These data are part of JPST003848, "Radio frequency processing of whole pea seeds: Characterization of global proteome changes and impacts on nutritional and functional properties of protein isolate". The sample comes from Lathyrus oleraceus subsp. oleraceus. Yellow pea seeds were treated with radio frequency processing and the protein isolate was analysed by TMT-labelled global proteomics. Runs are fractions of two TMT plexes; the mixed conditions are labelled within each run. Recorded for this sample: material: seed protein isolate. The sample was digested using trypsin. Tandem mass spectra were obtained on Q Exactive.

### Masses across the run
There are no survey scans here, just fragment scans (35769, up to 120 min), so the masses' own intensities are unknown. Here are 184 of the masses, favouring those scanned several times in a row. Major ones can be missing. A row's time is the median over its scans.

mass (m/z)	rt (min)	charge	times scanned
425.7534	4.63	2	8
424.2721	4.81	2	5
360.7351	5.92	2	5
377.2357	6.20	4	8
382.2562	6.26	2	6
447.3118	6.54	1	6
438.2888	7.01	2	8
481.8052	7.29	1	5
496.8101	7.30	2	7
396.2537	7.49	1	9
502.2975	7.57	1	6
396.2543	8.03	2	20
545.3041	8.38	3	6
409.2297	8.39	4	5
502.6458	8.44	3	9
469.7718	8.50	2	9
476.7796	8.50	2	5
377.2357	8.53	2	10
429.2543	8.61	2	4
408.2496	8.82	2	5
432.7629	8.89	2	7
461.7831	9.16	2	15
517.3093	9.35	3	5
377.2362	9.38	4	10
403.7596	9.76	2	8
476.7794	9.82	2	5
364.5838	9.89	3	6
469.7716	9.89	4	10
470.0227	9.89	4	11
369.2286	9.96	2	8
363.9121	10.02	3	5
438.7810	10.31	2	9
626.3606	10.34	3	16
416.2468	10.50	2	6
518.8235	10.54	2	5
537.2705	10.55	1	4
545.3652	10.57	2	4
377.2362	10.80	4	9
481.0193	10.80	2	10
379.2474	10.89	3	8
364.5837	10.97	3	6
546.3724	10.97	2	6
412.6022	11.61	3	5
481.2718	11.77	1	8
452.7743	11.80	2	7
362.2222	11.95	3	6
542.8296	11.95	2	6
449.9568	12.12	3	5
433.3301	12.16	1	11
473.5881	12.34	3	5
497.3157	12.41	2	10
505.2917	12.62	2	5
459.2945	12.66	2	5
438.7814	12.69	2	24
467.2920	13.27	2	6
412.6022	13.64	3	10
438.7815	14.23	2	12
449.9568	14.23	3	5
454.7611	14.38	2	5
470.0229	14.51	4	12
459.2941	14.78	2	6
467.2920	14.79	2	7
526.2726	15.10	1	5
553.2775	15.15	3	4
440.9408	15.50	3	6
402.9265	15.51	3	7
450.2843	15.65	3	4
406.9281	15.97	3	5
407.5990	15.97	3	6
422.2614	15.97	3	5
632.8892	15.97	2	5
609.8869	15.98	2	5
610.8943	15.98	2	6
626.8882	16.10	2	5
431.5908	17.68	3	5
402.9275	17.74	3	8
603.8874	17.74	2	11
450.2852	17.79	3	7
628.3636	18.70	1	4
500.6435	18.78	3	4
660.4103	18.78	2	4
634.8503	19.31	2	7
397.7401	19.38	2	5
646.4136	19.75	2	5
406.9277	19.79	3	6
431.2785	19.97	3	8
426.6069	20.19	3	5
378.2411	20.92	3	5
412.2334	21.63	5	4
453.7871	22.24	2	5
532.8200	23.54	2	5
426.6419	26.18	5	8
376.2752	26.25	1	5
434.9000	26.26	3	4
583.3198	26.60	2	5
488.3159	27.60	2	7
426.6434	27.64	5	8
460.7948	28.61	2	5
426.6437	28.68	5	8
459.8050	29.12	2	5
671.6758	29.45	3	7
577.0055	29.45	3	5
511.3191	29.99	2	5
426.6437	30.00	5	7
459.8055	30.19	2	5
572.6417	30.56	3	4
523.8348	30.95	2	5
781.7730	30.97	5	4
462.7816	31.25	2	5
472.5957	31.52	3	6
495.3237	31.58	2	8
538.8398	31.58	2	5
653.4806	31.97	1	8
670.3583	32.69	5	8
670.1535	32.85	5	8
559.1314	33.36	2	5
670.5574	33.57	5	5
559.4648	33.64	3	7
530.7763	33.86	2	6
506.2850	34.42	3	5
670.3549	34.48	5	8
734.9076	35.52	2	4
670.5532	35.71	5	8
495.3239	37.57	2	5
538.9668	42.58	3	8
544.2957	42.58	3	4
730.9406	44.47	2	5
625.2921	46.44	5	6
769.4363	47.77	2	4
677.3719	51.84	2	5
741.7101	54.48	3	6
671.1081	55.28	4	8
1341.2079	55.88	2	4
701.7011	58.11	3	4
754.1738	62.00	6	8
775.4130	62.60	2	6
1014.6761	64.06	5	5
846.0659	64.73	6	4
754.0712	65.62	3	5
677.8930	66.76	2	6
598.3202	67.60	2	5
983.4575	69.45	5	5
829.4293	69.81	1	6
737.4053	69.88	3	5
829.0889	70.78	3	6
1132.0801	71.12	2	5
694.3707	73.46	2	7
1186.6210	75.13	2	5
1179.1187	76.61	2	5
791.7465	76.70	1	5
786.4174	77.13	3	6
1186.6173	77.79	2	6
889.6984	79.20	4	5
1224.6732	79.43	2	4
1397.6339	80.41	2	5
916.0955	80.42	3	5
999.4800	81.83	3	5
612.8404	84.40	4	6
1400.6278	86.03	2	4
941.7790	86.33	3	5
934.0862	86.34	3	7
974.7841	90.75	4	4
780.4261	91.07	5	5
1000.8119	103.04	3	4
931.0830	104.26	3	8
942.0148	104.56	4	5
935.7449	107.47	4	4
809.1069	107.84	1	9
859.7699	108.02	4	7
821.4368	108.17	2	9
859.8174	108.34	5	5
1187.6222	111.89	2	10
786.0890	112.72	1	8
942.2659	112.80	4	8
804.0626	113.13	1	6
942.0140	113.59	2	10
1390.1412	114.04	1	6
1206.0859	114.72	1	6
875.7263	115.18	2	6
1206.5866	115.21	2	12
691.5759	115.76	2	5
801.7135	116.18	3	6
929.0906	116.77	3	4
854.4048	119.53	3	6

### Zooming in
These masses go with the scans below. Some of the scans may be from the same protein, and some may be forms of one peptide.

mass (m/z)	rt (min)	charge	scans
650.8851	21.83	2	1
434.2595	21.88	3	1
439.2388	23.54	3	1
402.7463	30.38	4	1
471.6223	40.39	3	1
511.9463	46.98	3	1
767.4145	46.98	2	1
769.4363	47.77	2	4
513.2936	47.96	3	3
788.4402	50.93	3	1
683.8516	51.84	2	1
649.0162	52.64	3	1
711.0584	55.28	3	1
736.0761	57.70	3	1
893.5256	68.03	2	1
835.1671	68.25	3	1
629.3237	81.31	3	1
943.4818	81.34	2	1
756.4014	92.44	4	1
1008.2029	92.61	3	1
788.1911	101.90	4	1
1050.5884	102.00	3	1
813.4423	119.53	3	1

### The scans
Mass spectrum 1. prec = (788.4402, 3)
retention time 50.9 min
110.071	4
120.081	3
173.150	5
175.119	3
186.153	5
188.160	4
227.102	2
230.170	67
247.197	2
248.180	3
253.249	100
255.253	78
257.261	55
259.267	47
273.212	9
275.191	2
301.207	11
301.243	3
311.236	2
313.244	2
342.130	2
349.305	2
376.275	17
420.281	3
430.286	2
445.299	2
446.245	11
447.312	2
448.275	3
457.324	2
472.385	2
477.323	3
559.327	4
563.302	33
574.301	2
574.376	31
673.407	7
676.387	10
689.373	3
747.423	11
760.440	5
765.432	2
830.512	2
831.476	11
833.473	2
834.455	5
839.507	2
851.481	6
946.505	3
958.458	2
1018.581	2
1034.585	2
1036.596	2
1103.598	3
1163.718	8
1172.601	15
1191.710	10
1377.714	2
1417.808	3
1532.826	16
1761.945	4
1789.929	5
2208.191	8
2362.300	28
Top candidate: (tmt)-AFDLASK(tmt)PEDAGEPTK(tmt)
Probability: 99%
Ion assignments:
110.071	4 unassigned
120.081	3 imm. F
173.150	5 unassigned
175.119	3 unassigned
186.153	5 unassigned
188.160	4 unassigned
227.102	2 unassigned
230.170	67 intact tag
247.197	2 unassigned
248.180	3 unassigned
253.249	100 unassigned
255.253	78 unassigned
257.261	55 unassigned
259.267	47 unassigned
273.212	9 a1
275.191	2 unassigned
301.207	11 b1
301.243	3 unassigned
311.236	2 unassigned
313.244	2 unassigned
342.130	2 internal PED
349.305	2 unassigned
376.275	17 y1
420.281	3 a2
430.286	2 unassigned
445.299	2 unassigned
446.245	11 unassigned
447.312	2 unassigned
448.275	3 b2
457.324	2 unassigned
472.385	2 unassigned
477.323	3 y2
559.327	4 unassigned
563.302	33 b3
574.301	2 unassigned
574.376	31 y3
673.407	7 unassigned
676.387	10 b4
689.373	3 unassigned
747.423	11 b5
760.440	5 y5
765.432	2 y10(2+)
830.512	2 unassigned
831.476	11 y6
833.473	2 unassigned
834.455	5 b6
839.507	2 unassigned
851.481	6 unassigned
946.505	3 y7
958.458	2 unassigned
1018.581	2 unassigned
1034.585	2 unassigned
1036.596	2 unassigned
1103.598	3 unassigned
1163.718	8 a7
1172.601	15 y9
1191.710	10 b7
1377.714	2 unassigned
1417.808	3 b9
1532.826	16 b10
1761.945	4 a13
1789.929	5 b13
2208.191	8 unassigned
2362.300	28 unassigned

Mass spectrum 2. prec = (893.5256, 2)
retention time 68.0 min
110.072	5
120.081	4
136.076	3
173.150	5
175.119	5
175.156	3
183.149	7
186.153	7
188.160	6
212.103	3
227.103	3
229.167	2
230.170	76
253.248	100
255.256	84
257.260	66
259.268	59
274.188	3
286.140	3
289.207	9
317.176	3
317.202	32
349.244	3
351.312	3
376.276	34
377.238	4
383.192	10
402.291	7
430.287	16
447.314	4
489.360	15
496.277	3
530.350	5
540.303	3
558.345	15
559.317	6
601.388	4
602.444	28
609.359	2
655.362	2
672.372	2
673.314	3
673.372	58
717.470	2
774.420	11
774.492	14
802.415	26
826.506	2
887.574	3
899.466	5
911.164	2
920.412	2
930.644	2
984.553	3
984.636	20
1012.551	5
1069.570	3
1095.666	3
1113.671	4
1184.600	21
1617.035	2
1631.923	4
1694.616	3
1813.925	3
Top candidate: (tmt)-SLQDEPIGDLLK(tmt)
Probability: 99%
Ion assignments:
110.072	5 unassigned
120.081	4 unassigned
136.076	3 unassigned
173.150	5 unassigned
175.119	5 unassigned
175.156	3 unassigned
183.149	7 unassigned
186.153	7 unassigned
188.160	6 unassigned
212.103	3 unassigned
227.103	3 unassigned
229.167	2 unassigned
230.170	76 intact tag
253.248	100 unassigned
255.256	84 unassigned
257.260	66 unassigned
259.268	59 unassigned
274.188	3 unassigned
286.140	3 internal IGD
289.207	9 a1
317.176	3 unassigned
317.202	32 b1
349.244	3 unassigned
351.312	3 unassigned
376.276	34 y1
377.238	4 unassigned
383.192	10 internal PIGD
402.291	7 a2
430.287	16 b2
447.314	4 unassigned
489.360	15 y2
496.277	3 internal PIGDL
530.350	5 a3
540.303	3 unassigned
558.345	15 b3
559.317	6 unassigned
601.388	4 unassigned
602.444	28 y3
609.359	2 internal PIGDLL
655.362	2 b4-H2O
672.372	2 unassigned
673.314	3 unassigned
673.372	58 b4
717.470	2 y4
774.420	11 a5
774.492	14 y5
802.415	26 b5
826.506	2 unassigned
887.574	3 y6
899.466	5 b6
911.164	2 unassigned
920.412	2 unassigned
930.644	2 unassigned
984.553	3 a7
984.636	20 y7
1012.551	5 b7
1069.570	3 b8
1095.666	3 y8-H2O
1113.671	4 y8
1184.600	21 b9
1617.035	2 unassigned
1631.923	4 unassigned
1694.616	3 unassigned
1813.925	3 unassigned

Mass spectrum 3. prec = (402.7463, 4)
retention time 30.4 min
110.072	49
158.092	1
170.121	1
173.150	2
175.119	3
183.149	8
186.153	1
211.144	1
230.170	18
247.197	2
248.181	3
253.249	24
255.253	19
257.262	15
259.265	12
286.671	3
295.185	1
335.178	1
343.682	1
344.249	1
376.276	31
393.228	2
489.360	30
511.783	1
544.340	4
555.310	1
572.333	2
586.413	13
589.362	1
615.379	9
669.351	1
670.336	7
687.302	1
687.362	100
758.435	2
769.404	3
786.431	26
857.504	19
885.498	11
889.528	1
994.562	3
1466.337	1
Top candidate: (tmt)-RGEDVVHPLK(tmt)
Probability: 99%
Ion assignments:
110.072	49 imm. H
158.092	1 unassigned
170.121	1 unassigned
173.150	2 unassigned
175.119	3 unassigned
183.149	8 internal PL-CO
186.153	1 unassigned
211.144	1 internal PL
230.170	18 intact tag
247.197	2 unassigned
248.181	3 unassigned
253.249	24 unassigned
255.253	19 unassigned
257.262	15 unassigned
259.265	12 unassigned
286.671	3 b3(2+)
295.185	1 unassigned
335.178	1 b4-H2O(2+)
343.682	1 unassigned
344.249	1 unassigned
376.276	31 y1
393.228	2 unassigned
489.360	30 y2
511.783	1 b7(2+)
544.340	4 a3
555.310	1 b3-NH3
572.333	2 b3
586.413	13 y3
589.362	1 unassigned
615.379	9 unassigned
669.351	1 b4-H2O
670.336	7 b4-NH3
687.302	1 unassigned
687.362	100 b4
758.435	2 a5
769.404	3 b5-NH3
786.431	26 b5
857.504	19 a6
885.498	11 b6
889.528	1 unassigned
994.562	3 unassigned
1466.337	1 unassigned

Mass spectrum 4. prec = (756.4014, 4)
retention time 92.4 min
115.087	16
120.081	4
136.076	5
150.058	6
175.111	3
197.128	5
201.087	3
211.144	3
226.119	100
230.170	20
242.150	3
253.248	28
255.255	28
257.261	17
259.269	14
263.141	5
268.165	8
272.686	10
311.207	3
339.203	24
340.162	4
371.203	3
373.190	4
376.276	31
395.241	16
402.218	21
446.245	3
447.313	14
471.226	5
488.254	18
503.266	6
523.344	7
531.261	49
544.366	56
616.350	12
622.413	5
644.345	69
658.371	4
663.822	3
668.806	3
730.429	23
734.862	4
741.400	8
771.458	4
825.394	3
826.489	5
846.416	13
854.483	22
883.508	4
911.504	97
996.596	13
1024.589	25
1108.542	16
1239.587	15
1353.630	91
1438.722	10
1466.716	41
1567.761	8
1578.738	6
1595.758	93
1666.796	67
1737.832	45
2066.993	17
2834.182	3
Top candidate: (tmt)-TDREDVYMNIEAALTDLIGEPAK(tmt)
Probability: 99%
Ion assignments:
115.087	16 unassigned
120.081	4 unassigned
136.076	5 imm. Y
150.058	6 unassigned
175.111	3 unassigned
197.128	5 unassigned
201.087	3 internal EA
211.144	3 unassigned
226.119	100 unassigned
230.170	20 intact tag
242.150	3 unassigned
253.248	28 unassigned
255.255	28 unassigned
257.261	17 unassigned
259.269	14 unassigned
263.141	5 internal VY
268.165	8 unassigned
272.686	10 y3(2+)
311.207	3 unassigned
339.203	24 unassigned
340.162	4 unassigned
371.203	3 unassigned
373.190	4 unassigned
376.276	31 y1
395.241	16 unassigned
402.218	21 unassigned
446.245	3 b2
447.313	14 y2
471.226	5 unassigned
488.254	18 unassigned
503.266	6 unassigned
523.344	7 unassigned
531.261	49 unassigned
544.366	56 y3
616.350	12 unassigned
622.413	5 unassigned
644.345	69 unassigned
658.371	4 unassigned
663.822	3 unassigned
668.806	3 b9-NH3(2+)
730.429	23 y5
734.862	4 unassigned
741.400	8 unassigned
771.458	4 unassigned
825.394	3 b12-NH3(2+)
826.489	5 y6-NH3
846.416	13 b5
854.483	22 unassigned
883.508	4 unassigned
911.504	97 unassigned
996.596	13 unassigned
1024.589	25 unassigned
1108.542	16 b7
1239.587	15 b8
1353.630	91 b9
1438.722	10 a10
1466.716	41 b10
1567.761	8 a11
1578.738	6 b11-NH3
1595.758	93 b11
1666.796	67 b12
1737.832	45 b13
2066.993	17 b16
2834.182	3 unassigned

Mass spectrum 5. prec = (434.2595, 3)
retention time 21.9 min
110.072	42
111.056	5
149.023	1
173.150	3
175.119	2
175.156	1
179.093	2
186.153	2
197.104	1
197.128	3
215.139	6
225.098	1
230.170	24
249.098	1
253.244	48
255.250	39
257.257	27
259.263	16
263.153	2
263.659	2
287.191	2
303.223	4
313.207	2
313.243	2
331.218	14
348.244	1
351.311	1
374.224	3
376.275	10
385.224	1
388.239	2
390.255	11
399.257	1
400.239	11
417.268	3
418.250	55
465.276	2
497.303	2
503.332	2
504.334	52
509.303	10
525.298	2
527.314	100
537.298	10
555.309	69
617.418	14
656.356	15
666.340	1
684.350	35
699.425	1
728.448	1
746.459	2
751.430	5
Top candidate: (tmt)-TSHEIAGK(tmt)
Probability: 99%
Ion assignments:
110.072	42 imm. H
111.056	5 unassigned
149.023	1 unassigned
173.150	3 unassigned
175.119	2 unassigned
175.156	1 unassigned
179.093	2 unassigned
186.153	2 unassigned
197.104	1 internal SH-CO
197.128	3 unassigned
215.139	6 unassigned
225.098	1 internal SH
230.170	24 intact tag
249.098	1 unassigned
253.244	48 unassigned
255.250	39 unassigned
257.257	27 unassigned
259.263	16 unassigned
263.153	2 unassigned
263.659	2 unassigned
287.191	2 unassigned
303.223	4 a1
313.207	2 unassigned
313.243	2 unassigned
331.218	14 b1
348.244	1 unassigned
351.311	1 unassigned
374.224	3 unassigned
376.275	10 y1
385.224	1 unassigned
388.239	2 unassigned
390.255	11 a2
399.257	1 unassigned
400.239	11 b2-H2O
417.268	3 unassigned
418.250	55 b2
465.276	2 unassigned
497.303	2 unassigned
503.332	2 unassigned
504.334	52 y3
509.303	10 unassigned
525.298	2 unassigned
527.314	100 a3
537.298	10 b3-H2O
555.309	69 b3
617.418	14 y4
656.356	15 a4
666.340	1 b4-H2O
684.350	35 b4
699.425	1 unassigned
728.448	1 y5-H2O
746.459	2 y5
751.430	5 unassigned

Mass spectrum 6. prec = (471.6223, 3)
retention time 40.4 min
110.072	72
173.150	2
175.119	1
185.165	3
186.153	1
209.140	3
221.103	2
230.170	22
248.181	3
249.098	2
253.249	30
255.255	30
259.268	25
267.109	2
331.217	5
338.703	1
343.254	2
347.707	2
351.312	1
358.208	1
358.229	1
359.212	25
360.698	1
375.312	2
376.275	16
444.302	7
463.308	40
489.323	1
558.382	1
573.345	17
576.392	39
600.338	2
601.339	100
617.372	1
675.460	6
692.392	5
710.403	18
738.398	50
Top candidate: (tmt)-ELEHVISK(tmt)
Probability: 95%
Ion assignments:
110.072	72 imm. H
173.150	2 unassigned
175.119	1 unassigned
185.165	3 unassigned
186.153	1 unassigned
209.140	3 unassigned
221.103	2 unassigned
230.170	22 intact tag
248.181	3 unassigned
249.098	2 internal EH-H2O
253.249	30 unassigned
255.255	30 unassigned
259.268	25 unassigned
267.109	2 internal EH
331.217	5 a1
338.703	1 unassigned
343.254	2 unassigned
347.707	2 unassigned
351.312	1 unassigned
358.208	1 unassigned
358.229	1 unassigned
359.212	25 b1
360.698	1 b4-H2O(2+)
375.312	2 unassigned
376.275	16 y1
444.302	7 a2
463.308	40 y2
489.323	1 unassigned
558.382	1 y3-H2O
573.345	17 a3
576.392	39 y3
600.338	2 unassigned
601.339	100 b3
617.372	1 unassigned
675.460	6 y4
692.392	5 unassigned
710.403	18 a4
738.398	50 b4

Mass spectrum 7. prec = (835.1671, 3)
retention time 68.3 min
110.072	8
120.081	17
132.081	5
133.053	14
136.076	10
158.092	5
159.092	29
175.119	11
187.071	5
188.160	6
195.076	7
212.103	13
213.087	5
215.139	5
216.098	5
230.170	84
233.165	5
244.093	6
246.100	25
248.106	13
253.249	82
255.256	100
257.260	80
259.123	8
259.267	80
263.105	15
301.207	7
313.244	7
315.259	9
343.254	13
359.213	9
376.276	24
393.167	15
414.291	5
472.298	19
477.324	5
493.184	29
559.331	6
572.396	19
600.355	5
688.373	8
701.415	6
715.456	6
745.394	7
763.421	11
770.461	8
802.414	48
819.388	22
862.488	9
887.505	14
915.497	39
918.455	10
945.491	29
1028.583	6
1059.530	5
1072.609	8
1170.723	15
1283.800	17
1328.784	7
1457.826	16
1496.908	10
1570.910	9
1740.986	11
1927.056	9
Top candidate: (tmt)-ELIVGK(tmt)DDELLLTETK(tmt)
Probability: 90%
Ion assignments:
110.072	8 unassigned
120.081	17 unassigned
132.081	5 unassigned
133.053	14 unassigned
136.076	10 unassigned
158.092	5 unassigned
159.092	29 unassigned
175.119	11 unassigned
187.071	5 unassigned
188.160	6 unassigned
195.076	7 unassigned
212.103	13 unassigned
213.087	5 unassigned
215.139	5 unassigned
216.098	5 unassigned
230.170	84 intact tag
233.165	5 unassigned
244.093	6 unassigned
246.100	25 unassigned
248.106	13 unassigned
253.249	82 unassigned
255.256	100 unassigned
257.260	80 unassigned
259.123	8 unassigned
259.267	80 unassigned
263.105	15 unassigned
301.207	7 unassigned
313.244	7 unassigned
315.259	9 unassigned
343.254	13 unassigned
359.213	9 b1
376.276	24 y1
393.167	15 unassigned
414.291	5 unassigned
472.298	19 b2
477.324	5 y2
493.184	29 unassigned
559.331	6 unassigned
572.396	19 unassigned
600.355	5 unassigned
688.373	8 unassigned
701.415	6 unassigned
715.456	6 unassigned
745.394	7 unassigned
763.421	11 unassigned
770.461	8 unassigned
802.414	48 unassigned
819.388	22 unassigned
862.488	9 unassigned
887.505	14 unassigned
915.497	39 unassigned
918.455	10 unassigned
945.491	29 unassigned
1028.583	6 unassigned
1059.530	5 unassigned
1072.609	8 unassigned
1170.723	15 unassigned
1283.800	17 unassigned
1328.784	7 b8
1457.826	16 b9
1496.908	10 unassigned
1570.910	9 b10
1740.986	11 unassigned
1927.056	9 unassigned

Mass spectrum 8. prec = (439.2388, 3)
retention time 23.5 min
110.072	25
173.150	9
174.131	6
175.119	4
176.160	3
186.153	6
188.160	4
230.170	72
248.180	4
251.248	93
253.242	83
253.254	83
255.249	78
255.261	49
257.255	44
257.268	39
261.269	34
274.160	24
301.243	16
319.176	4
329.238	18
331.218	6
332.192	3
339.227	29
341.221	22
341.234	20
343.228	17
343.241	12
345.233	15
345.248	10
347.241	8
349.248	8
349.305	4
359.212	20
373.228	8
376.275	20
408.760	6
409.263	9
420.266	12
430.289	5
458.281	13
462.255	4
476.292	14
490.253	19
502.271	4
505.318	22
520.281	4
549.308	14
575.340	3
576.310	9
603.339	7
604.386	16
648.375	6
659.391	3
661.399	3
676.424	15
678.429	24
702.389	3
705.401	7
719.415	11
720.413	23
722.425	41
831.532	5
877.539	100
Top candidate: unidentified

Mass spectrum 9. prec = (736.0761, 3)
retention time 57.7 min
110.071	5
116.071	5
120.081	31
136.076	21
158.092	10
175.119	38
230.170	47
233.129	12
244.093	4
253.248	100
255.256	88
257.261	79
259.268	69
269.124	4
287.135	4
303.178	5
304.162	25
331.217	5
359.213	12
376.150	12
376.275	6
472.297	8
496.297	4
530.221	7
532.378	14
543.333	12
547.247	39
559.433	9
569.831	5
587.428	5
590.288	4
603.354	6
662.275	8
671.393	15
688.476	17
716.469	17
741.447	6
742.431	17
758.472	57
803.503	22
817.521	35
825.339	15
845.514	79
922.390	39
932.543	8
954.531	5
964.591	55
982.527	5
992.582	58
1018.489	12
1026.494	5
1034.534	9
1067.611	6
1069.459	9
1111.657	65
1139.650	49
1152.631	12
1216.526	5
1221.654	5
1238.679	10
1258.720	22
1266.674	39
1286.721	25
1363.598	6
Top candidate: (tmt)-ELAQAYEVLSDPEK(tmt)R
Probability: 99%
Ion assignments:
110.071	5 unassigned
116.071	5 unassigned
120.081	31 unassigned
136.076	21 imm. Y
158.092	10 y1-NH3
175.119	38 y1
230.170	47 intact tag
233.129	12 unassigned
244.093	4 unassigned
253.248	100 unassigned
255.256	88 unassigned
257.261	79 unassigned
259.268	69 unassigned
269.124	4 unassigned
287.135	4 unassigned
303.178	5 unassigned
304.162	25 unassigned
331.217	5 y3(2+)
359.213	12 b1
376.150	12 unassigned
376.275	6 unassigned
472.297	8 b2
496.297	4 unassigned
530.221	7 unassigned
532.378	14 y2
543.333	12 b3
547.247	39 unassigned
559.433	9 unassigned
569.831	5 unassigned
587.428	5 unassigned
590.288	4 unassigned
603.354	6 unassigned
662.275	8 unassigned
671.393	15 b4
688.476	17 unassigned
716.469	17 unassigned
741.447	6 y4-NH3
742.431	17 b5
758.472	57 y4
803.503	22 unassigned
817.521	35 unassigned
825.339	15 unassigned
845.514	79 unassigned
922.390	39 unassigned
932.543	8 unassigned
954.531	5 unassigned
964.591	55 unassigned
982.527	5 unassigned
992.582	58 unassigned
1018.489	12 unassigned
1026.494	5 unassigned
1034.534	9 b7
1067.611	6 unassigned
1069.459	9 unassigned
1111.657	65 unassigned
1139.650	49 unassigned
1152.631	12 unassigned
1216.526	5 unassigned
1221.654	5 unassigned
1238.679	10 unassigned
1258.720	22 unassigned
1266.674	39 unassigned
1286.721	25 unassigned
1363.598	6 unassigned
Likely co-fragmented peptide: (tmt)-K(tmt)EEFFFPYDNEER (3+), giving y2 304.16, y4 547.25, y5 662.28, b2 716.47, y6 825.34, b3 845.51, y7 922.39, b4 992.58, y8 1069.46, b5 1139.65, y9 1216.53, b6 1286.72, y10 1363.60

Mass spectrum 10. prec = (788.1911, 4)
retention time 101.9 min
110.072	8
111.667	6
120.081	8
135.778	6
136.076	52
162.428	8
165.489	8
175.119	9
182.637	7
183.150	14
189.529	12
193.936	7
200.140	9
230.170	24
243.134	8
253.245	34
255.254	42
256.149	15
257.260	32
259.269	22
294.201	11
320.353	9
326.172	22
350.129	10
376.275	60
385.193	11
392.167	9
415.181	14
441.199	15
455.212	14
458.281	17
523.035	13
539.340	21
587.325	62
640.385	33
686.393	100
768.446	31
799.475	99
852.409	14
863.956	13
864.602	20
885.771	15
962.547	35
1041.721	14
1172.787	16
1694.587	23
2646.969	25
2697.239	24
Top candidate: (tmt)-DIEVLYLVDPIDEVAIQNLQTYK(tmt)
Probability: 90%
Ion assignments:
110.072	8 unassigned
111.667	6 unassigned
120.081	8 unassigned
135.778	6 unassigned
136.076	52 imm. Y
162.428	8 unassigned
165.489	8 unassigned
175.119	9 unassigned
182.637	7 unassigned
183.150	14 unassigned
189.529	12 unassigned
193.936	7 unassigned
200.140	9 unassigned
230.170	24 intact tag
243.134	8 internal IE
253.245	34 unassigned
255.254	42 unassigned
256.149	15 unassigned
257.260	32 unassigned
259.269	22 unassigned
294.201	11 unassigned
320.353	9 unassigned
326.172	22 internal DPI
350.129	10 unassigned
376.275	60 y1
385.193	11 unassigned
392.167	9 unassigned
415.181	14 internal DEVA
441.199	15 internal DPID
455.212	14 internal PIDE
458.281	17 b2
523.035	13 unassigned
539.340	21 y2
587.325	62 b3
640.385	33 y3
686.393	100 b4
768.446	31 y4
799.475	99 b5
852.409	14 unassigned
863.956	13 unassigned
864.602	20 unassigned
885.771	15 unassigned
962.547	35 b6
1041.721	14 unassigned
1172.787	16 unassigned
1694.587	23 unassigned
2646.969	25 unassigned
2697.239	24 unassigned

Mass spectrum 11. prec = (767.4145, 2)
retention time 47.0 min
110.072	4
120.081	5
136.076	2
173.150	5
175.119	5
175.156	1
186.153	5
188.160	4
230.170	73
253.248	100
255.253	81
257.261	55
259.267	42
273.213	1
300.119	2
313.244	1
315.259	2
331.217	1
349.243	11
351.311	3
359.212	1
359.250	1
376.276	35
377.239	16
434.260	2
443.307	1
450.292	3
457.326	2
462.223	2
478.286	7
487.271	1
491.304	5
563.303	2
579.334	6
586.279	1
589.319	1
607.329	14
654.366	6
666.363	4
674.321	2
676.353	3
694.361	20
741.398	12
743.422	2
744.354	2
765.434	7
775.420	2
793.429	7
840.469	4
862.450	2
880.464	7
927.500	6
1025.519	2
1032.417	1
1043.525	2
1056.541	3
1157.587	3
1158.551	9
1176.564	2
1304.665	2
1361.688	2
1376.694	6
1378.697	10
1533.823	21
Top candidate: (tmt)-FTESVSYDK(tmt)
Probability: 99%
Ion assignments:
110.072	4 unassigned
120.081	5 imm. F
136.076	2 imm. Y
173.150	5 unassigned
175.119	5 unassigned
175.156	1 unassigned
186.153	5 unassigned
188.160	4 unassigned
230.170	73 intact tag
253.248	100 unassigned
255.253	81 unassigned
257.261	55 unassigned
259.267	42 unassigned
273.213	1 unassigned
300.119	2 unassigned
313.244	1 unassigned
315.259	2 unassigned
331.217	1 unassigned
349.243	11 a1
351.311	3 unassigned
359.212	1 unassigned
359.250	1 y1-NH3
376.276	35 y1
377.239	16 b1
434.260	2 unassigned
443.307	1 unassigned
450.292	3 a2
457.326	2 unassigned
462.223	2 unassigned
478.286	7 b2
487.271	1 unassigned
491.304	5 y2
563.303	2 unassigned
579.334	6 a3
586.279	1 unassigned
589.319	1 b3-H2O
607.329	14 b3
654.366	6 y3
666.363	4 a4
674.321	2 unassigned
676.353	3 b4-H2O
694.361	20 b4
741.398	12 y4
743.422	2 unassigned
744.354	2 unassigned
765.434	7 a5
775.420	2 b5-H2O
793.429	7 b5
840.469	4 y5
862.450	2 b6-H2O
880.464	7 b6
927.500	6 y6
1025.519	2 b7-H2O
1032.417	1 unassigned
1043.525	2 b7
1056.541	3 y7
1157.587	3 y8
1158.551	9 b8
1176.564	2 unassigned
1304.665	2 unassigned
1361.688	2 unassigned
1376.694	6 unassigned
1378.697	10 unassigned
1533.823	21 precursor

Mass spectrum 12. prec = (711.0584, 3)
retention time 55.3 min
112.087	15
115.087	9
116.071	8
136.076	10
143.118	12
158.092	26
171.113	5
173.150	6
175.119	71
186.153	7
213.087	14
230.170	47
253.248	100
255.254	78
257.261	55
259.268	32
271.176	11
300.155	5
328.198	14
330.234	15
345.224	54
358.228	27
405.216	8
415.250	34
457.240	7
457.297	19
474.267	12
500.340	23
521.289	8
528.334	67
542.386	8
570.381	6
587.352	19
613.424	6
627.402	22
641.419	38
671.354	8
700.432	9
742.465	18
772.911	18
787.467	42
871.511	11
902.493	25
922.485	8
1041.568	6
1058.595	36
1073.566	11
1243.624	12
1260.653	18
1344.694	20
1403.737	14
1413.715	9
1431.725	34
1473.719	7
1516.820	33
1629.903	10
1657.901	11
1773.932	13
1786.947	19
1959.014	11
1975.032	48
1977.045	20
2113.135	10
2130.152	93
Top candidate: (tmt)-QGLITESDRDSIIEGLR
Probability: 99%
Ion assignments:
112.087	15 imm. R-NH3
115.087	9 unassigned
116.071	8 unassigned
136.076	10 unassigned
143.118	12 internal GL-CO
158.092	26 y1-NH3
171.113	5 internal GL
173.150	6 unassigned
175.119	71 y1
186.153	7 unassigned
213.087	14 unassigned
230.170	47 intact tag
253.248	100 unassigned
255.254	78 unassigned
257.261	55 unassigned
259.268	32 unassigned
271.176	11 y2-NH3
300.155	5 internal IEG
328.198	14 y3-NH3
330.234	15 a1
345.224	54 y3
358.228	27 b1
405.216	8 unassigned
415.250	34 b2
457.240	7 y4-NH3
457.297	19 unassigned
474.267	12 y4
500.340	23 a3
521.289	8 y9-NH3(2+)
528.334	67 b3
542.386	8 unassigned
570.381	6 unassigned
587.352	19 y5
613.424	6 a4
627.402	22 unassigned
641.419	38 b4
671.354	8 unassigned
700.432	9 y6
742.465	18 b5
772.911	18 b12(2+)
787.467	42 y7
871.511	11 b6
902.493	25 y8
922.485	8 b15(2+)
1041.568	6 y9-NH3
1058.595	36 y9
1073.566	11 b8
1243.624	12 y11-NH3
1260.653	18 y11
1344.694	20 b10
1403.737	14 a11
1413.715	9 b11-H2O
1431.725	34 b11
1473.719	7 y13-NH3
1516.820	33 unassigned
1629.903	10 a13
1657.901	11 b13
1773.932	13 y16
1786.947	19 b14
1959.014	11 unassigned
1975.032	48 unassigned
1977.045	20 unassigned
2113.135	10 unassigned
2130.152	93 unassigned

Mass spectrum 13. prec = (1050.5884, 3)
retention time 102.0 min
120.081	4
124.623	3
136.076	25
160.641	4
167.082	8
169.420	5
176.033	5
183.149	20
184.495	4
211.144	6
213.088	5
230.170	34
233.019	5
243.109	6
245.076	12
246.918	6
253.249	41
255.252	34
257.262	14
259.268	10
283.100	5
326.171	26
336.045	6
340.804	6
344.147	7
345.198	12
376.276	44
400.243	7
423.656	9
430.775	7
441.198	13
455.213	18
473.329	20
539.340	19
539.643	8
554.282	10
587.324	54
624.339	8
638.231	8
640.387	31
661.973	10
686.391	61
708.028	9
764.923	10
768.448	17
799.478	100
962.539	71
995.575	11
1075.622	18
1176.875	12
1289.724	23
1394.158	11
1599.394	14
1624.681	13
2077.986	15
The same neutral mass as scan 10, at another charge and at about the same time. Recurring here: that scan's b3, b4, b5, b6, y1, y2, y3 and y4.
Top candidate: (tmt)-DIEVLYLVDPIDEVAIQNLQTYK(tmt)
Probability: 99%
Ion assignments:
120.081	4 unassigned
124.623	3 unassigned
136.076	25 imm. Y
160.641	4 unassigned
167.082	8 unassigned
169.420	5 unassigned
176.033	5 unassigned
183.149	20 internal PI-CO
184.495	4 unassigned
211.144	6 internal PI
213.088	5 internal DP
230.170	34 intact tag
233.019	5 unassigned
243.109	6 internal QN
245.076	12 internal DE
246.918	6 unassigned
253.249	41 unassigned
255.252	34 unassigned
257.262	14 unassigned
259.268	10 unassigned
283.100	5 unassigned
326.171	26 internal DPI
336.045	6 unassigned
340.804	6 unassigned
344.147	7 internal DEV
345.198	12 b1
376.276	44 y1
400.243	7 unassigned
423.656	9 unassigned
430.775	7 unassigned
441.198	13 internal DPID
455.213	18 internal PIDE
473.329	20 unassigned
539.340	19 y2
539.643	8 unassigned
554.282	10 internal PIDEV
587.324	54 b3
624.339	8 unassigned
638.231	8 unassigned
640.387	31 y3
661.973	10 unassigned
686.391	61 b4
708.028	9 unassigned
764.923	10 unassigned
768.448	17 y4
799.478	100 b5
962.539	71 b6
995.575	11 y6
1075.622	18 b7
1176.875	12 unassigned
1289.724	23 b9
1394.158	11 unassigned
1599.394	14 unassigned
1624.681	13 unassigned
2077.986	15 unassigned

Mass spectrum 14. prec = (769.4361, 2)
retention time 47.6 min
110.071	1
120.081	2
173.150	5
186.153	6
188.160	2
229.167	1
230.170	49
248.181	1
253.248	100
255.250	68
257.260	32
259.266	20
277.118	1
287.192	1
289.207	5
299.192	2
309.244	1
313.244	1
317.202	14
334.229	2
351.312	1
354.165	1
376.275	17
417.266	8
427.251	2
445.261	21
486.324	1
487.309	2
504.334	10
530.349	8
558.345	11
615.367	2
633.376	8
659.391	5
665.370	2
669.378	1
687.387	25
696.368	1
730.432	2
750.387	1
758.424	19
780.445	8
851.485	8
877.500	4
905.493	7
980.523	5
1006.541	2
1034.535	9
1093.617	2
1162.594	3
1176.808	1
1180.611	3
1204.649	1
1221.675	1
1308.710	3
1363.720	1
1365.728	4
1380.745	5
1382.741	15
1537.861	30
Top candidate: (tmt)-SQLEAFEQK(tmt)
Probability: 99%
Ion assignments:
110.071	1 unassigned
120.081	2 imm. F
173.150	5 unassigned
186.153	6 unassigned
188.160	2 unassigned
229.167	1 unassigned
230.170	49 intact tag
248.181	1 unassigned
253.248	100 unassigned
255.250	68 unassigned
257.260	32 unassigned
259.266	20 unassigned
277.118	1 unassigned
287.192	1 unassigned
289.207	5 a1
299.192	2 unassigned
309.244	1 unassigned
313.244	1 unassigned
317.202	14 b1
334.229	2 unassigned
351.312	1 unassigned
354.165	1 unassigned
376.275	17 y1
417.266	8 a2
427.251	2 b2-H2O
445.261	21 b2
486.324	1 y2-H2O
487.309	2 y2-NH3
504.334	10 y2
530.349	8 a3
558.345	11 b3
615.367	2 y3-H2O
633.376	8 y3
659.391	5 a4
665.370	2 unassigned
669.378	1 b4-H2O
687.387	25 b4
696.368	1 unassigned
730.432	2 a5
750.387	1 unassigned
758.424	19 b5
780.445	8 y4
851.485	8 y5
877.500	4 a6
905.493	7 b6
980.523	5 y6
1006.541	2 a7
1034.535	9 b7
1093.617	2 y7
1162.594	3 b8
1176.808	1 unassigned
1180.611	3 unassigned
1204.649	1 y8-NH3
1221.675	1 y8
1308.710	3 unassigned
1363.720	1 unassigned
1365.728	4 unassigned
1380.745	5 unassigned
1382.741	15 unassigned
1537.861	30 precursor

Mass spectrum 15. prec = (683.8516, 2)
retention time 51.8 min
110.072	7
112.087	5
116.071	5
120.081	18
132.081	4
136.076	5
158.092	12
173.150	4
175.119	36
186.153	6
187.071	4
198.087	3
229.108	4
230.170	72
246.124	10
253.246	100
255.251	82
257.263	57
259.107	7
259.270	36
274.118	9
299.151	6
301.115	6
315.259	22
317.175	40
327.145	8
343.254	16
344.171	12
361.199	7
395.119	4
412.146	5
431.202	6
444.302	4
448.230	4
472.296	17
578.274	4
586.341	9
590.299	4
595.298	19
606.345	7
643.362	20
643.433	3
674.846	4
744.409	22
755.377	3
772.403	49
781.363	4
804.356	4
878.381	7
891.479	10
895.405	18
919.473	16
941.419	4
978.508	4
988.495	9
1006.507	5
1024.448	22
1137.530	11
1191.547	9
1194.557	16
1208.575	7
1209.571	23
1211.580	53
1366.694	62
Top candidate: (tmt)-IENGEFSWR
Probability: 99%
Ion assignments:
110.072	7 unassigned
112.087	5 imm. R-NH3
116.071	5 unassigned
120.081	18 imm. F
132.081	4 unassigned
136.076	5 unassigned
158.092	12 y1-NH3
173.150	4 unassigned
175.119	36 y1
186.153	6 unassigned
187.071	4 unassigned
198.087	3 unassigned
229.108	4 unassigned
230.170	72 intact tag
246.124	10 unassigned
253.246	100 unassigned
255.251	82 unassigned
257.263	57 unassigned
259.107	7 unassigned
259.270	36 unassigned
274.118	9 unassigned
299.151	6 unassigned
301.115	6 internal ENG
315.259	22 a1
317.175	40 unassigned
327.145	8 unassigned
343.254	16 b1
344.171	12 y2-NH3
361.199	7 y2
395.119	4 unassigned
412.146	5 unassigned
431.202	6 y3-NH3
444.302	4 a2
448.230	4 y3
472.296	17 b2
578.274	4 y4-NH3
586.341	9 b3
590.299	4 unassigned
595.298	19 y4
606.345	7 unassigned
643.362	20 b4
643.433	3 unassigned
674.846	4 precursor-H2O(2+)
744.409	22 a5
755.377	3 b5-NH3
772.403	49 b5
781.363	4 y6
804.356	4 unassigned
878.381	7 y7-NH3
891.479	10 a6
895.405	18 y7
919.473	16 b6
941.419	4 unassigned
978.508	4 a7
988.495	9 b7-H2O
1006.507	5 b7
1024.448	22 y8
1137.530	11 unassigned
1191.547	9 unassigned
1194.557	16 unassigned
1208.575	7 unassigned
1209.571	23 unassigned
1211.580	53 unassigned
1366.694	62 precursor

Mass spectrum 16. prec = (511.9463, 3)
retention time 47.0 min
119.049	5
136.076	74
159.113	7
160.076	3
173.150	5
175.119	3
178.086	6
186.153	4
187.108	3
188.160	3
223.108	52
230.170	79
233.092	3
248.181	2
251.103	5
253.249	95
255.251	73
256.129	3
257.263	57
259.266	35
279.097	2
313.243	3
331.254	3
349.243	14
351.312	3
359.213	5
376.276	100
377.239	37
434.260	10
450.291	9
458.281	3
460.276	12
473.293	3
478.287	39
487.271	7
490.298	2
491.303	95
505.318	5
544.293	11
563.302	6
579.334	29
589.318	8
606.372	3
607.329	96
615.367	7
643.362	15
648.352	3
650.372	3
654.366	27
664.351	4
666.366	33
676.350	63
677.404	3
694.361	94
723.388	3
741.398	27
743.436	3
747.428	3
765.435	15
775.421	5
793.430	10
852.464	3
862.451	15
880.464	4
Same neutral mass as scan 11, in a different charge state and at about the same time. Recurring here: that scan's b3, b4, b5, b6, y1, y2, y3 and y4.
Top candidate: (tmt)-FTESVSYDK(tmt)
Probability: 99%
Ion assignments:
119.049	5 unassigned
136.076	74 imm. Y
159.113	7 internal SV-CO
160.076	3 unassigned
173.150	5 unassigned
175.119	3 unassigned
178.086	6 unassigned
186.153	4 unassigned
187.108	3 internal SV
188.160	3 unassigned
223.108	52 internal SY-CO
230.170	79 intact tag
233.092	3 internal SY-H2O
248.181	2 unassigned
251.103	5 internal SY
253.249	95 unassigned
255.251	73 unassigned
256.129	3 unassigned
257.263	57 unassigned
259.266	35 unassigned
279.097	2 internal YD
313.243	3 unassigned
331.254	3 unassigned
349.243	14 a1
351.312	3 unassigned
359.213	5 unassigned
376.276	100 y1
377.239	37 b1
434.260	10 unassigned
450.291	9 a2
458.281	3 unassigned
460.276	12 b2-H2O
473.293	3 y2-H2O
478.287	39 b2
487.271	7 unassigned
490.298	2 unassigned
491.303	95 y2
505.318	5 unassigned
544.293	11 unassigned
563.302	6 unassigned
579.334	29 a3
589.318	8 b3-H2O
606.372	3 unassigned
607.329	96 b3
615.367	7 unassigned
643.362	15 unassigned
648.352	3 unassigned
650.372	3 unassigned
654.366	27 y3
664.351	4 unassigned
666.366	33 a4
676.350	63 b4-H2O
677.404	3 unassigned
694.361	94 b4
723.388	3 y4-H2O
741.398	27 y4
743.436	3 unassigned
747.428	3 unassigned
765.435	15 a5
775.421	5 b5-H2O
793.430	10 b5
852.464	3 a6
862.451	15 b6-H2O
880.464	4 b6

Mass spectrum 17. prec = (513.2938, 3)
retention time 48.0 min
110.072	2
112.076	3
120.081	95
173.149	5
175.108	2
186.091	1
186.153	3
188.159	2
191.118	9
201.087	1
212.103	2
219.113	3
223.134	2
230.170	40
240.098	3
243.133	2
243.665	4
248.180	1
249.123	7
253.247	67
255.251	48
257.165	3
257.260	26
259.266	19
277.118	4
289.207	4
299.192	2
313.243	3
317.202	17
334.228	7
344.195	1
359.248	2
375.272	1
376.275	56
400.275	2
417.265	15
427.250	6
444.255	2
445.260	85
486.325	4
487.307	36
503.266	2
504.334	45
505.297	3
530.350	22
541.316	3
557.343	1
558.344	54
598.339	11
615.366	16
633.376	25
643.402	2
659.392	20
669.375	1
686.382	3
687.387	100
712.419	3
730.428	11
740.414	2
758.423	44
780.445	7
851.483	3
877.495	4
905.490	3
The same neutral mass as scan 14, in a different charge state and at about the same time. The peaks in common include scan 14's b4, b5, b6, y1, y2, y3, y4 and y5.
Top candidate: (tmt)-SQLEAFEQK(tmt)
Probability: 99%
Ion assignments:
110.072	2 unassigned
112.076	3 unassigned
120.081	95 imm. F
173.149	5 unassigned
175.108	2 unassigned
186.091	1 unassigned
186.153	3 unassigned
188.159	2 unassigned
191.118	9 internal AF-CO
201.087	1 internal EA
212.103	2 unassigned
219.113	3 internal AF
223.134	2 unassigned
230.170	40 intact tag
240.098	3 unassigned
243.133	2 internal LE
243.665	4 unassigned
248.180	1 unassigned
249.123	7 internal FE-CO
253.247	67 unassigned
255.251	48 unassigned
257.165	3 unassigned
257.260	26 unassigned
259.266	19 unassigned
277.118	4 internal FE
289.207	4 a1
299.192	2 unassigned
313.243	3 unassigned
317.202	17 b1
334.228	7 unassigned
344.195	1 unassigned
359.248	2 y1-NH3
375.272	1 unassigned
376.275	56 y1
400.275	2 unassigned
417.265	15 a2
427.250	6 b2-H2O
444.255	2 unassigned
445.260	85 b2
486.325	4 y2-H2O
487.307	36 y2-NH3
503.266	2 unassigned
504.334	45 y2
505.297	3 unassigned
530.350	22 a3
541.316	3 b3-NH3
557.343	1 unassigned
558.344	54 b3
598.339	11 unassigned
615.366	16 y3-H2O
633.376	25 y3
643.402	2 unassigned
659.392	20 a4
669.375	1 b4-H2O
686.382	3 unassigned
687.387	100 b4
712.419	3 unassigned
730.428	11 a5
740.414	2 b5-H2O
758.423	44 b5
780.445	7 y4
851.483	3 y5
877.495	4 a6
905.490	3 b6

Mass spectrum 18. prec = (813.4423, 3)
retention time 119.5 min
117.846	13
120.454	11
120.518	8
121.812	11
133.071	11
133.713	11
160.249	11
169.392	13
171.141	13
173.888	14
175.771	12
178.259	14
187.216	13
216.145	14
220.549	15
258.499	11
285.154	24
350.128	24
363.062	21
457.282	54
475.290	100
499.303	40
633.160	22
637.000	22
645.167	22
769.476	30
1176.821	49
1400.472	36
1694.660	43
Top candidate: none found

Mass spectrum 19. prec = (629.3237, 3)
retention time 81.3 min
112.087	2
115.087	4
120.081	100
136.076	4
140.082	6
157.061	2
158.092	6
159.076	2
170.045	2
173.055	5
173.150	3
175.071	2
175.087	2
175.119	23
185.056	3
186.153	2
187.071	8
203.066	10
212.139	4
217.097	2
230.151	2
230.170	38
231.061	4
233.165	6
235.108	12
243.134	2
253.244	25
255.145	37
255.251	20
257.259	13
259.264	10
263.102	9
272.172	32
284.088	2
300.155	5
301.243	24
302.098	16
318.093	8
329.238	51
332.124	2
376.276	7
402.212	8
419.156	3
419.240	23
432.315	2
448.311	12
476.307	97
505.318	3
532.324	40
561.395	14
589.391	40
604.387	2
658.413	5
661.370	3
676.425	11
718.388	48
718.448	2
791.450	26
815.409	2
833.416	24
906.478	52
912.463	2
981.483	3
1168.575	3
Top candidate: (tmt)-VFISDDFDGELFPR
Probability: 99%
Ion assignments:
112.087	2 imm. R-NH3
115.087	4 unassigned
120.081	100 imm. F
136.076	4 unassigned
140.082	6 unassigned
157.061	2 unassigned
158.092	6 y1-NH3
159.076	2 internal GE-CO
170.045	2 unassigned
173.055	5 internal DG
173.150	3 unassigned
175.071	2 internal SD-CO
175.087	2 unassigned
175.119	23 y1
185.056	3 internal SD-H2O
186.153	2 unassigned
187.071	8 internal GE
203.066	10 internal SD
212.139	4 unassigned
217.097	2 unassigned
230.151	2 unassigned
230.170	38 intact tag
231.061	4 internal DD
233.165	6 unassigned
235.108	12 internal DF-CO
243.134	2 internal EL
253.244	25 unassigned
255.145	37 y2-NH3
255.251	20 unassigned
257.259	13 unassigned
259.264	10 unassigned
263.102	9 internal DF
272.172	32 y2
284.088	2 internal DGE-H2O
300.155	5 internal GEL
301.243	24 a1
302.098	16 internal DGE
318.093	8 internal SDD
329.238	51 b1
332.124	2 unassigned
376.276	7 unassigned
402.212	8 y3-NH3
419.156	3 unassigned
419.240	23 y3
432.315	2 unassigned
448.311	12 a2
476.307	97 b2
505.318	3 unassigned
532.324	40 y4
561.395	14 a3
589.391	40 b3
604.387	2 unassigned
658.413	5 b4-H2O
661.370	3 y5
676.425	11 b4
718.388	48 y6
718.448	2 unassigned
791.450	26 b5
815.409	2 y7-H2O
833.416	24 y7
906.478	52 b6
912.463	2 unassigned
981.483	3 unassigned
1168.575	3 b8

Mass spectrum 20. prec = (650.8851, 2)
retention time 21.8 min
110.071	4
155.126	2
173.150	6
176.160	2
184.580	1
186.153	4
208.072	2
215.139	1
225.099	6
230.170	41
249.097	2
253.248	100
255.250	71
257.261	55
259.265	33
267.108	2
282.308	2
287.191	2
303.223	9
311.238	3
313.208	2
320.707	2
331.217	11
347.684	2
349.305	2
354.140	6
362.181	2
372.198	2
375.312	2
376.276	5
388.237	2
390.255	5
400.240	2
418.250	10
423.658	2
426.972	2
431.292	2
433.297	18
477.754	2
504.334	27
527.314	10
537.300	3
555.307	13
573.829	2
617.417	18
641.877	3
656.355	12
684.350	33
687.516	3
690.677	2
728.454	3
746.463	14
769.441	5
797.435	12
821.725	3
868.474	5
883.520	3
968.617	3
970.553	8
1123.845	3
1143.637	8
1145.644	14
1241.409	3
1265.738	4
Same neutral mass as scan 5, in a different charge state and at about the same time. Recurring here: that scan's b1, b2, b3, b4, y1, y3, y4 and y5.
Top candidate: (tmt)-TSHEIAGK(tmt)
Probability: 99%
Ion assignments:
110.071	4 imm. H
155.126	2 unassigned
173.150	6 unassigned
176.160	2 unassigned
184.580	1 unassigned
186.153	4 unassigned
208.072	2 unassigned
215.139	1 unassigned
225.099	6 unassigned
230.170	41 intact tag
249.097	2 unassigned
253.248	100 unassigned
255.250	71 unassigned
257.261	55 unassigned
259.265	33 unassigned
267.108	2 unassigned
282.308	2 unassigned
287.191	2 unassigned
303.223	9 a1
311.238	3 unassigned
313.208	2 unassigned
320.707	2 unassigned
331.217	11 b1
347.684	2 unassigned
349.305	2 unassigned
354.140	6 internal SHE
362.181	2 unassigned
372.198	2 unassigned
375.312	2 unassigned
376.276	5 y1
388.237	2 unassigned
390.255	5 a2
400.240	2 b2-H2O
418.250	10 b2
423.658	2 unassigned
426.972	2 unassigned
431.292	2 unassigned
433.297	18 y2
477.754	2 unassigned
504.334	27 y3
527.314	10 a3
537.300	3 b3-H2O
555.307	13 b3
573.829	2 unassigned
617.417	18 y4
641.877	3 precursor-H2O(2+)
656.355	12 a4
684.350	33 b4
687.516	3 unassigned
690.677	2 unassigned
728.454	3 y5-H2O
746.463	14 y5
769.441	5 a5
797.435	12 b5
821.725	3 unassigned
868.474	5 b6
883.520	3 y6
968.617	3 unassigned
970.553	8 y7
1123.845	3 unassigned
1143.637	8 unassigned
1145.644	14 unassigned
1241.409	3 unassigned
1265.738	4 unassigned

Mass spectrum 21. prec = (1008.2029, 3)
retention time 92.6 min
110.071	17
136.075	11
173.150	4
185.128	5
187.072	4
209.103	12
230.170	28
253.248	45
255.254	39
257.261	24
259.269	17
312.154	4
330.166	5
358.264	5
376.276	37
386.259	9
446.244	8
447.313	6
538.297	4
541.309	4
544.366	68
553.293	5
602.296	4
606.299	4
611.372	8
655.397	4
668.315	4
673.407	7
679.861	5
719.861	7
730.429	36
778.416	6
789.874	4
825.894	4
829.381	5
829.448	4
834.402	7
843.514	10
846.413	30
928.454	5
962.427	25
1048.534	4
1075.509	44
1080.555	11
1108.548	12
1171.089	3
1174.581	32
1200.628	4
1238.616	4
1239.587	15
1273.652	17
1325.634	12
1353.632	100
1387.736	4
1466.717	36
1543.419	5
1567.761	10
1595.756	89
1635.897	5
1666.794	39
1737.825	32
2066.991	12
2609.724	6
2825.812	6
Same neutral mass as scan 4, at another charge and at about the same time. The peaks in common include scan 4's b11, b12, b13, b16, y1, y2, y3 and y5.
Top candidate: (tmt)-TDREDVYMNIEAALTDLIGEPAK(tmt)
Probability: 99%
Ion assignments:
110.071	17 unassigned
136.075	11 imm. Y
173.150	4 unassigned
185.128	5 internal AL
187.072	4 internal GE
209.103	12 unassigned
230.170	28 intact tag
253.248	45 unassigned
255.254	39 unassigned
257.261	24 unassigned
259.269	17 unassigned
312.154	4 internal LTD-H2O
330.166	5 internal LTD
358.264	5 y1-H2O
376.276	37 y1
386.259	9 unassigned
446.244	8 b2
447.313	6 y2
538.297	4 unassigned
541.309	4 unassigned
544.366	68 y3
553.293	5 unassigned
602.296	4 unassigned
606.299	4 unassigned
611.372	8 unassigned
655.397	4 y4-H2O
668.315	4 b9-H2O(2+)
673.407	7 y4
679.861	5 unassigned
719.861	7 unassigned
730.429	36 y5
778.416	6 unassigned
789.874	4 b11-NH3(2+)
825.894	4 unassigned
829.381	5 b5-NH3
829.448	4 unassigned
834.402	7 unassigned
843.514	10 y6
846.413	30 b5
928.454	5 b6-NH3
962.427	25 unassigned
1048.534	4 unassigned
1075.509	44 unassigned
1080.555	11 a7
1108.548	12 b7
1171.089	3 unassigned
1174.581	32 unassigned
1200.628	4 unassigned
1238.616	4 unassigned
1239.587	15 b8
1273.652	17 unassigned
1325.634	12 a9
1353.632	100 b9
1387.736	4 unassigned
1466.717	36 b10
1543.419	5 unassigned
1567.761	10 a11
1595.756	89 b11
1635.897	5 unassigned
1666.794	39 b12
1737.825	32 b13
2066.991	12 b16
2609.724	6 unassigned
2825.812	6 unassigned

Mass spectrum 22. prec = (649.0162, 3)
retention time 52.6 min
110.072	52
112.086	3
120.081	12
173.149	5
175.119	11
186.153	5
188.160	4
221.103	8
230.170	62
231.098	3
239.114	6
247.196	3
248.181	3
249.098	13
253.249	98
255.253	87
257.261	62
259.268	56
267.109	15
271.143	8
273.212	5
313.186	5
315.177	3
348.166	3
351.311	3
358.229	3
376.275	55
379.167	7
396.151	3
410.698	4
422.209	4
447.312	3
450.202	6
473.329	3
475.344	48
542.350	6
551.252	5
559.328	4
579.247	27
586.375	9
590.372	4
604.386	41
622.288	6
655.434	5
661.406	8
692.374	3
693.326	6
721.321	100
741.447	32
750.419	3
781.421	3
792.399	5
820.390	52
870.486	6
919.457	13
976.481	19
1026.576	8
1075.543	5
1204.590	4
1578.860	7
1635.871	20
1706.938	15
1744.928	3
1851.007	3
Top candidate: [+229.1629]-C[+45.9877]AEAAVVGVEHEVK[+229.1629]
Probability: 90%
Ion assignments:
110.072	52 imm. H
112.086	3 unassigned
120.081	12 unassigned
173.149	5 unassigned
175.119	11 unassigned
186.153	5 unassigned
188.160	4 unassigned
221.103	8 unassigned
230.170	62 intact tag
231.098	3 unassigned
239.114	6 internal EH-CO
247.196	3 unassigned
248.181	3 unassigned
249.098	13 internal EH-H2O
253.249	98 unassigned
255.253	87 unassigned
257.261	62 unassigned
259.268	56 unassigned
267.109	15 internal EH
271.143	8 unassigned
273.212	5 unassigned
313.186	5 unassigned
315.177	3 unassigned
348.166	3 unassigned
351.311	3 unassigned
358.229	3 unassigned
376.275	55 y1
379.167	7 b1
396.151	3 internal EHE
410.698	4 unassigned
422.209	4 a2
447.312	3 unassigned
450.202	6 b2
473.329	3 unassigned
475.344	48 y2
542.350	6 unassigned
551.252	5 a3
559.328	4 unassigned
579.247	27 b3
586.375	9 y3-H2O
590.372	4 unassigned
604.386	41 y3
622.288	6 unassigned
655.434	5 unassigned
661.406	8 unassigned
692.374	3 unassigned
693.326	6 a5
721.321	100 b5
741.447	32 y4
750.419	3 unassigned
781.421	3 unassigned
792.399	5 a6
820.390	52 b6
870.486	6 y5
919.457	13 b7
976.481	19 b8
1026.576	8 y7
1075.543	5 b9
1204.590	4 b10
1578.860	7 unassigned
1635.871	20 unassigned
1706.938	15 unassigned
1744.928	3 unassigned
1851.007	3 unassigned

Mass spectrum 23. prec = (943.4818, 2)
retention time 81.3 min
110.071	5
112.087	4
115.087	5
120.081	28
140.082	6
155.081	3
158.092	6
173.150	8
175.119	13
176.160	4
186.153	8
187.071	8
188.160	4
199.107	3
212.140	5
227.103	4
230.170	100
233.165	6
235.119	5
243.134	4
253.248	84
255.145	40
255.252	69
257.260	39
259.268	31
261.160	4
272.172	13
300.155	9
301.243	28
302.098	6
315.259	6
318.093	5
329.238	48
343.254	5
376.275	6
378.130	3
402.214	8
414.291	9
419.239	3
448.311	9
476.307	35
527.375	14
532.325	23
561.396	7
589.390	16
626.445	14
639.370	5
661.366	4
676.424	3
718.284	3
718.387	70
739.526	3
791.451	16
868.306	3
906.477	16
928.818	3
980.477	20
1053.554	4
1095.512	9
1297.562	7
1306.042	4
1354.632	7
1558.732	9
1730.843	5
The same neutral mass as scan 19, in a different charge state and at about the same time. Recurring here: that scan's b5, b6, y1, y2, y3, y4, y5 and y6.
Top candidate: (tmt)-VFISDDFDGELFPR
Probability: 99%
Ion assignments:
110.071	5 unassigned
112.087	4 imm. R-NH3
115.087	5 unassigned
120.081	28 imm. F
140.082	6 unassigned
155.081	3 unassigned
158.092	6 y1-NH3
173.150	8 unassigned
175.119	13 y1
176.160	4 unassigned
186.153	8 unassigned
187.071	8 internal GE
188.160	4 unassigned
199.107	3 unassigned
212.140	5 unassigned
227.103	4 unassigned
230.170	100 intact tag
233.165	6 internal FI-CO
235.119	5 unassigned
243.134	4 internal EL
253.248	84 unassigned
255.145	40 y2-NH3
255.252	69 unassigned
257.260	39 unassigned
259.268	31 unassigned
261.160	4 internal FI
272.172	13 y2
300.155	9 internal GEL
301.243	28 a1
302.098	6 internal DGE
315.259	6 unassigned
318.093	5 internal SDD
329.238	48 b1
343.254	5 unassigned
376.275	6 unassigned
378.130	3 internal DDF
402.214	8 y3-NH3
414.291	9 unassigned
419.239	3 y3
448.311	9 a2
476.307	35 b2
527.375	14 unassigned
532.325	23 y4
561.396	7 a3
589.390	16 b3
626.445	14 unassigned
639.370	5 unassigned
661.366	4 y5
676.424	3 b4
718.284	3 unassigned
718.387	70 y6
739.526	3 unassigned
791.451	16 b5
868.306	3 unassigned
906.477	16 b6
928.818	3 unassigned
980.477	20 y8
1053.554	4 b7
1095.512	9 y9
1297.562	7 y11
1306.042	4 unassigned
1354.632	7 b10
1558.732	9 unassigned
1730.843	5 unassigned

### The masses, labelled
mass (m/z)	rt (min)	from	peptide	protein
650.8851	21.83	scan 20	(tmt)-TSHEIAGK(tmt)	argininosuccinate lyase (A0A9D5AG87)
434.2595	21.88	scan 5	(tmt)-TSHEIAGK(tmt)	argininosuccinate lyase (A0A9D5AG87)
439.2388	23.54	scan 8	unknown	-
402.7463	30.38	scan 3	(tmt)-RGEDVVHPLK(tmt)	a variant or close relative of Uncharacterized protein (A0A9D4X372)
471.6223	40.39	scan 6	(tmt)-ELEHVISK(tmt)	Transmembrane protein (A0A9D4W477)
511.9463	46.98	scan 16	(tmt)-FTESVSYDK(tmt)	argininosuccinate lyase (A0A9D5AG87)
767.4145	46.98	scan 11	(tmt)-FTESVSYDK(tmt)	argininosuccinate lyase (A0A9D5AG87)
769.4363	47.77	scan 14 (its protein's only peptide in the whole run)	(tmt)-SQLEAFEQK(tmt)	Endoplasmic reticulum transmembrane protein (A0A9D4VVB5) (rests on one peptide)
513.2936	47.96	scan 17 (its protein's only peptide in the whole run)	(tmt)-SQLEAFEQK(tmt)	Endoplasmic reticulum transmembrane protein (A0A9D4VVB5) (rests on one peptide)
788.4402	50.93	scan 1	(tmt)-AFDLASK(tmt)PEDAGEPTK(tmt)	NAD(P)-binding domain-containing protein (A0A9D5A2H6)
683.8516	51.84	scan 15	(tmt)-IENGEFSWR	argininosuccinate lyase (A0A9D5AG87)
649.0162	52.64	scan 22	[+229.1629]-C[+45.9877]AEAAVVGVEHEVK[+229.1629]	acetate--CoA ligase (A0A9D4Y095)
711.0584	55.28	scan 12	(tmt)-QGLITESDRDSIIEGLR	argininosuccinate lyase (A0A9D5AG87)
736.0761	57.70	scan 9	(tmt)-ELAQAYEVLSDPEK(tmt)R	Uncharacterized protein (A0A9D4X372)
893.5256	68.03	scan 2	(tmt)-SLQDEPIGDLLK(tmt)	Transmembrane protein (A0A9D4W477)
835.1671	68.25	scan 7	(tmt)-ELIVGK(tmt)DDELLLTETK(tmt)	NAD(P)-binding domain-containing protein (A0A9D5A2H6)
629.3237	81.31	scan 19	(tmt)-VFISDDFDGELFPR	Histidine kinase/HSP90-like ATPase domain-containing protein (A0A9D4YFN9)
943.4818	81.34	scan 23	(tmt)-VFISDDFDGELFPR	Histidine kinase/HSP90-like ATPase domain-containing protein (A0A9D4YFN9)
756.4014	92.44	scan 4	(tmt)-TDREDVYMNIEAALTDLIGEPAK(tmt)	argininosuccinate lyase (A0A9D5AG87)
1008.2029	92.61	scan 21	(tmt)-TDREDVYMNIEAALTDLIGEPAK(tmt)	argininosuccinate lyase (A0A9D5AG87)
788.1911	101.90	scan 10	(tmt)-DIEVLYLVDPIDEVAIQNLQTYK(tmt)	Histidine kinase/HSP90-like ATPase domain-containing protein (A0A9D4YFN9)
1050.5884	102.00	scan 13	(tmt)-DIEVLYLVDPIDEVAIQNLQTYK(tmt)	Histidine kinase/HSP90-like ATPase domain-containing protein (A0A9D4YFN9)
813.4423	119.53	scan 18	unknown	-

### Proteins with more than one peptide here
- Scans 1 and 7: 2 peptides of NAD(P)-binding domain-containing protein (KIW84_076528, A0A9D5A2H6). These scans cover residues 217-232 and 256-271 of its 284 residues.
- Scans 2 and 6: 2 peptides of Transmembrane protein (KIW84_061411, A0A9D4W477). These scans cover residues 353-364 and 695-702 of its 885 residues.
- Scans 3 and 9: 2 peptides of Uncharacterized protein (KIW84_057286, A0A9D4X372) or of its close relatives.
- Scans 4, 5, 11, 12, 15, 16, 20 and 21: 5 peptides of argininosuccinate lyase (KIW84_051596, A0A9D5AG87). These scans cover residues 94-102, 122-138, 144-175 and 457-464 of its 533 residues.
- Scans 10, 13, 19 and 23: 2 peptides of Histidine kinase/HSP90-like ATPase domain-containing protein (KIW84_022757, A0A9D4YFN9). These scans cover residues 419-432 and 569-591 of its 795 residues.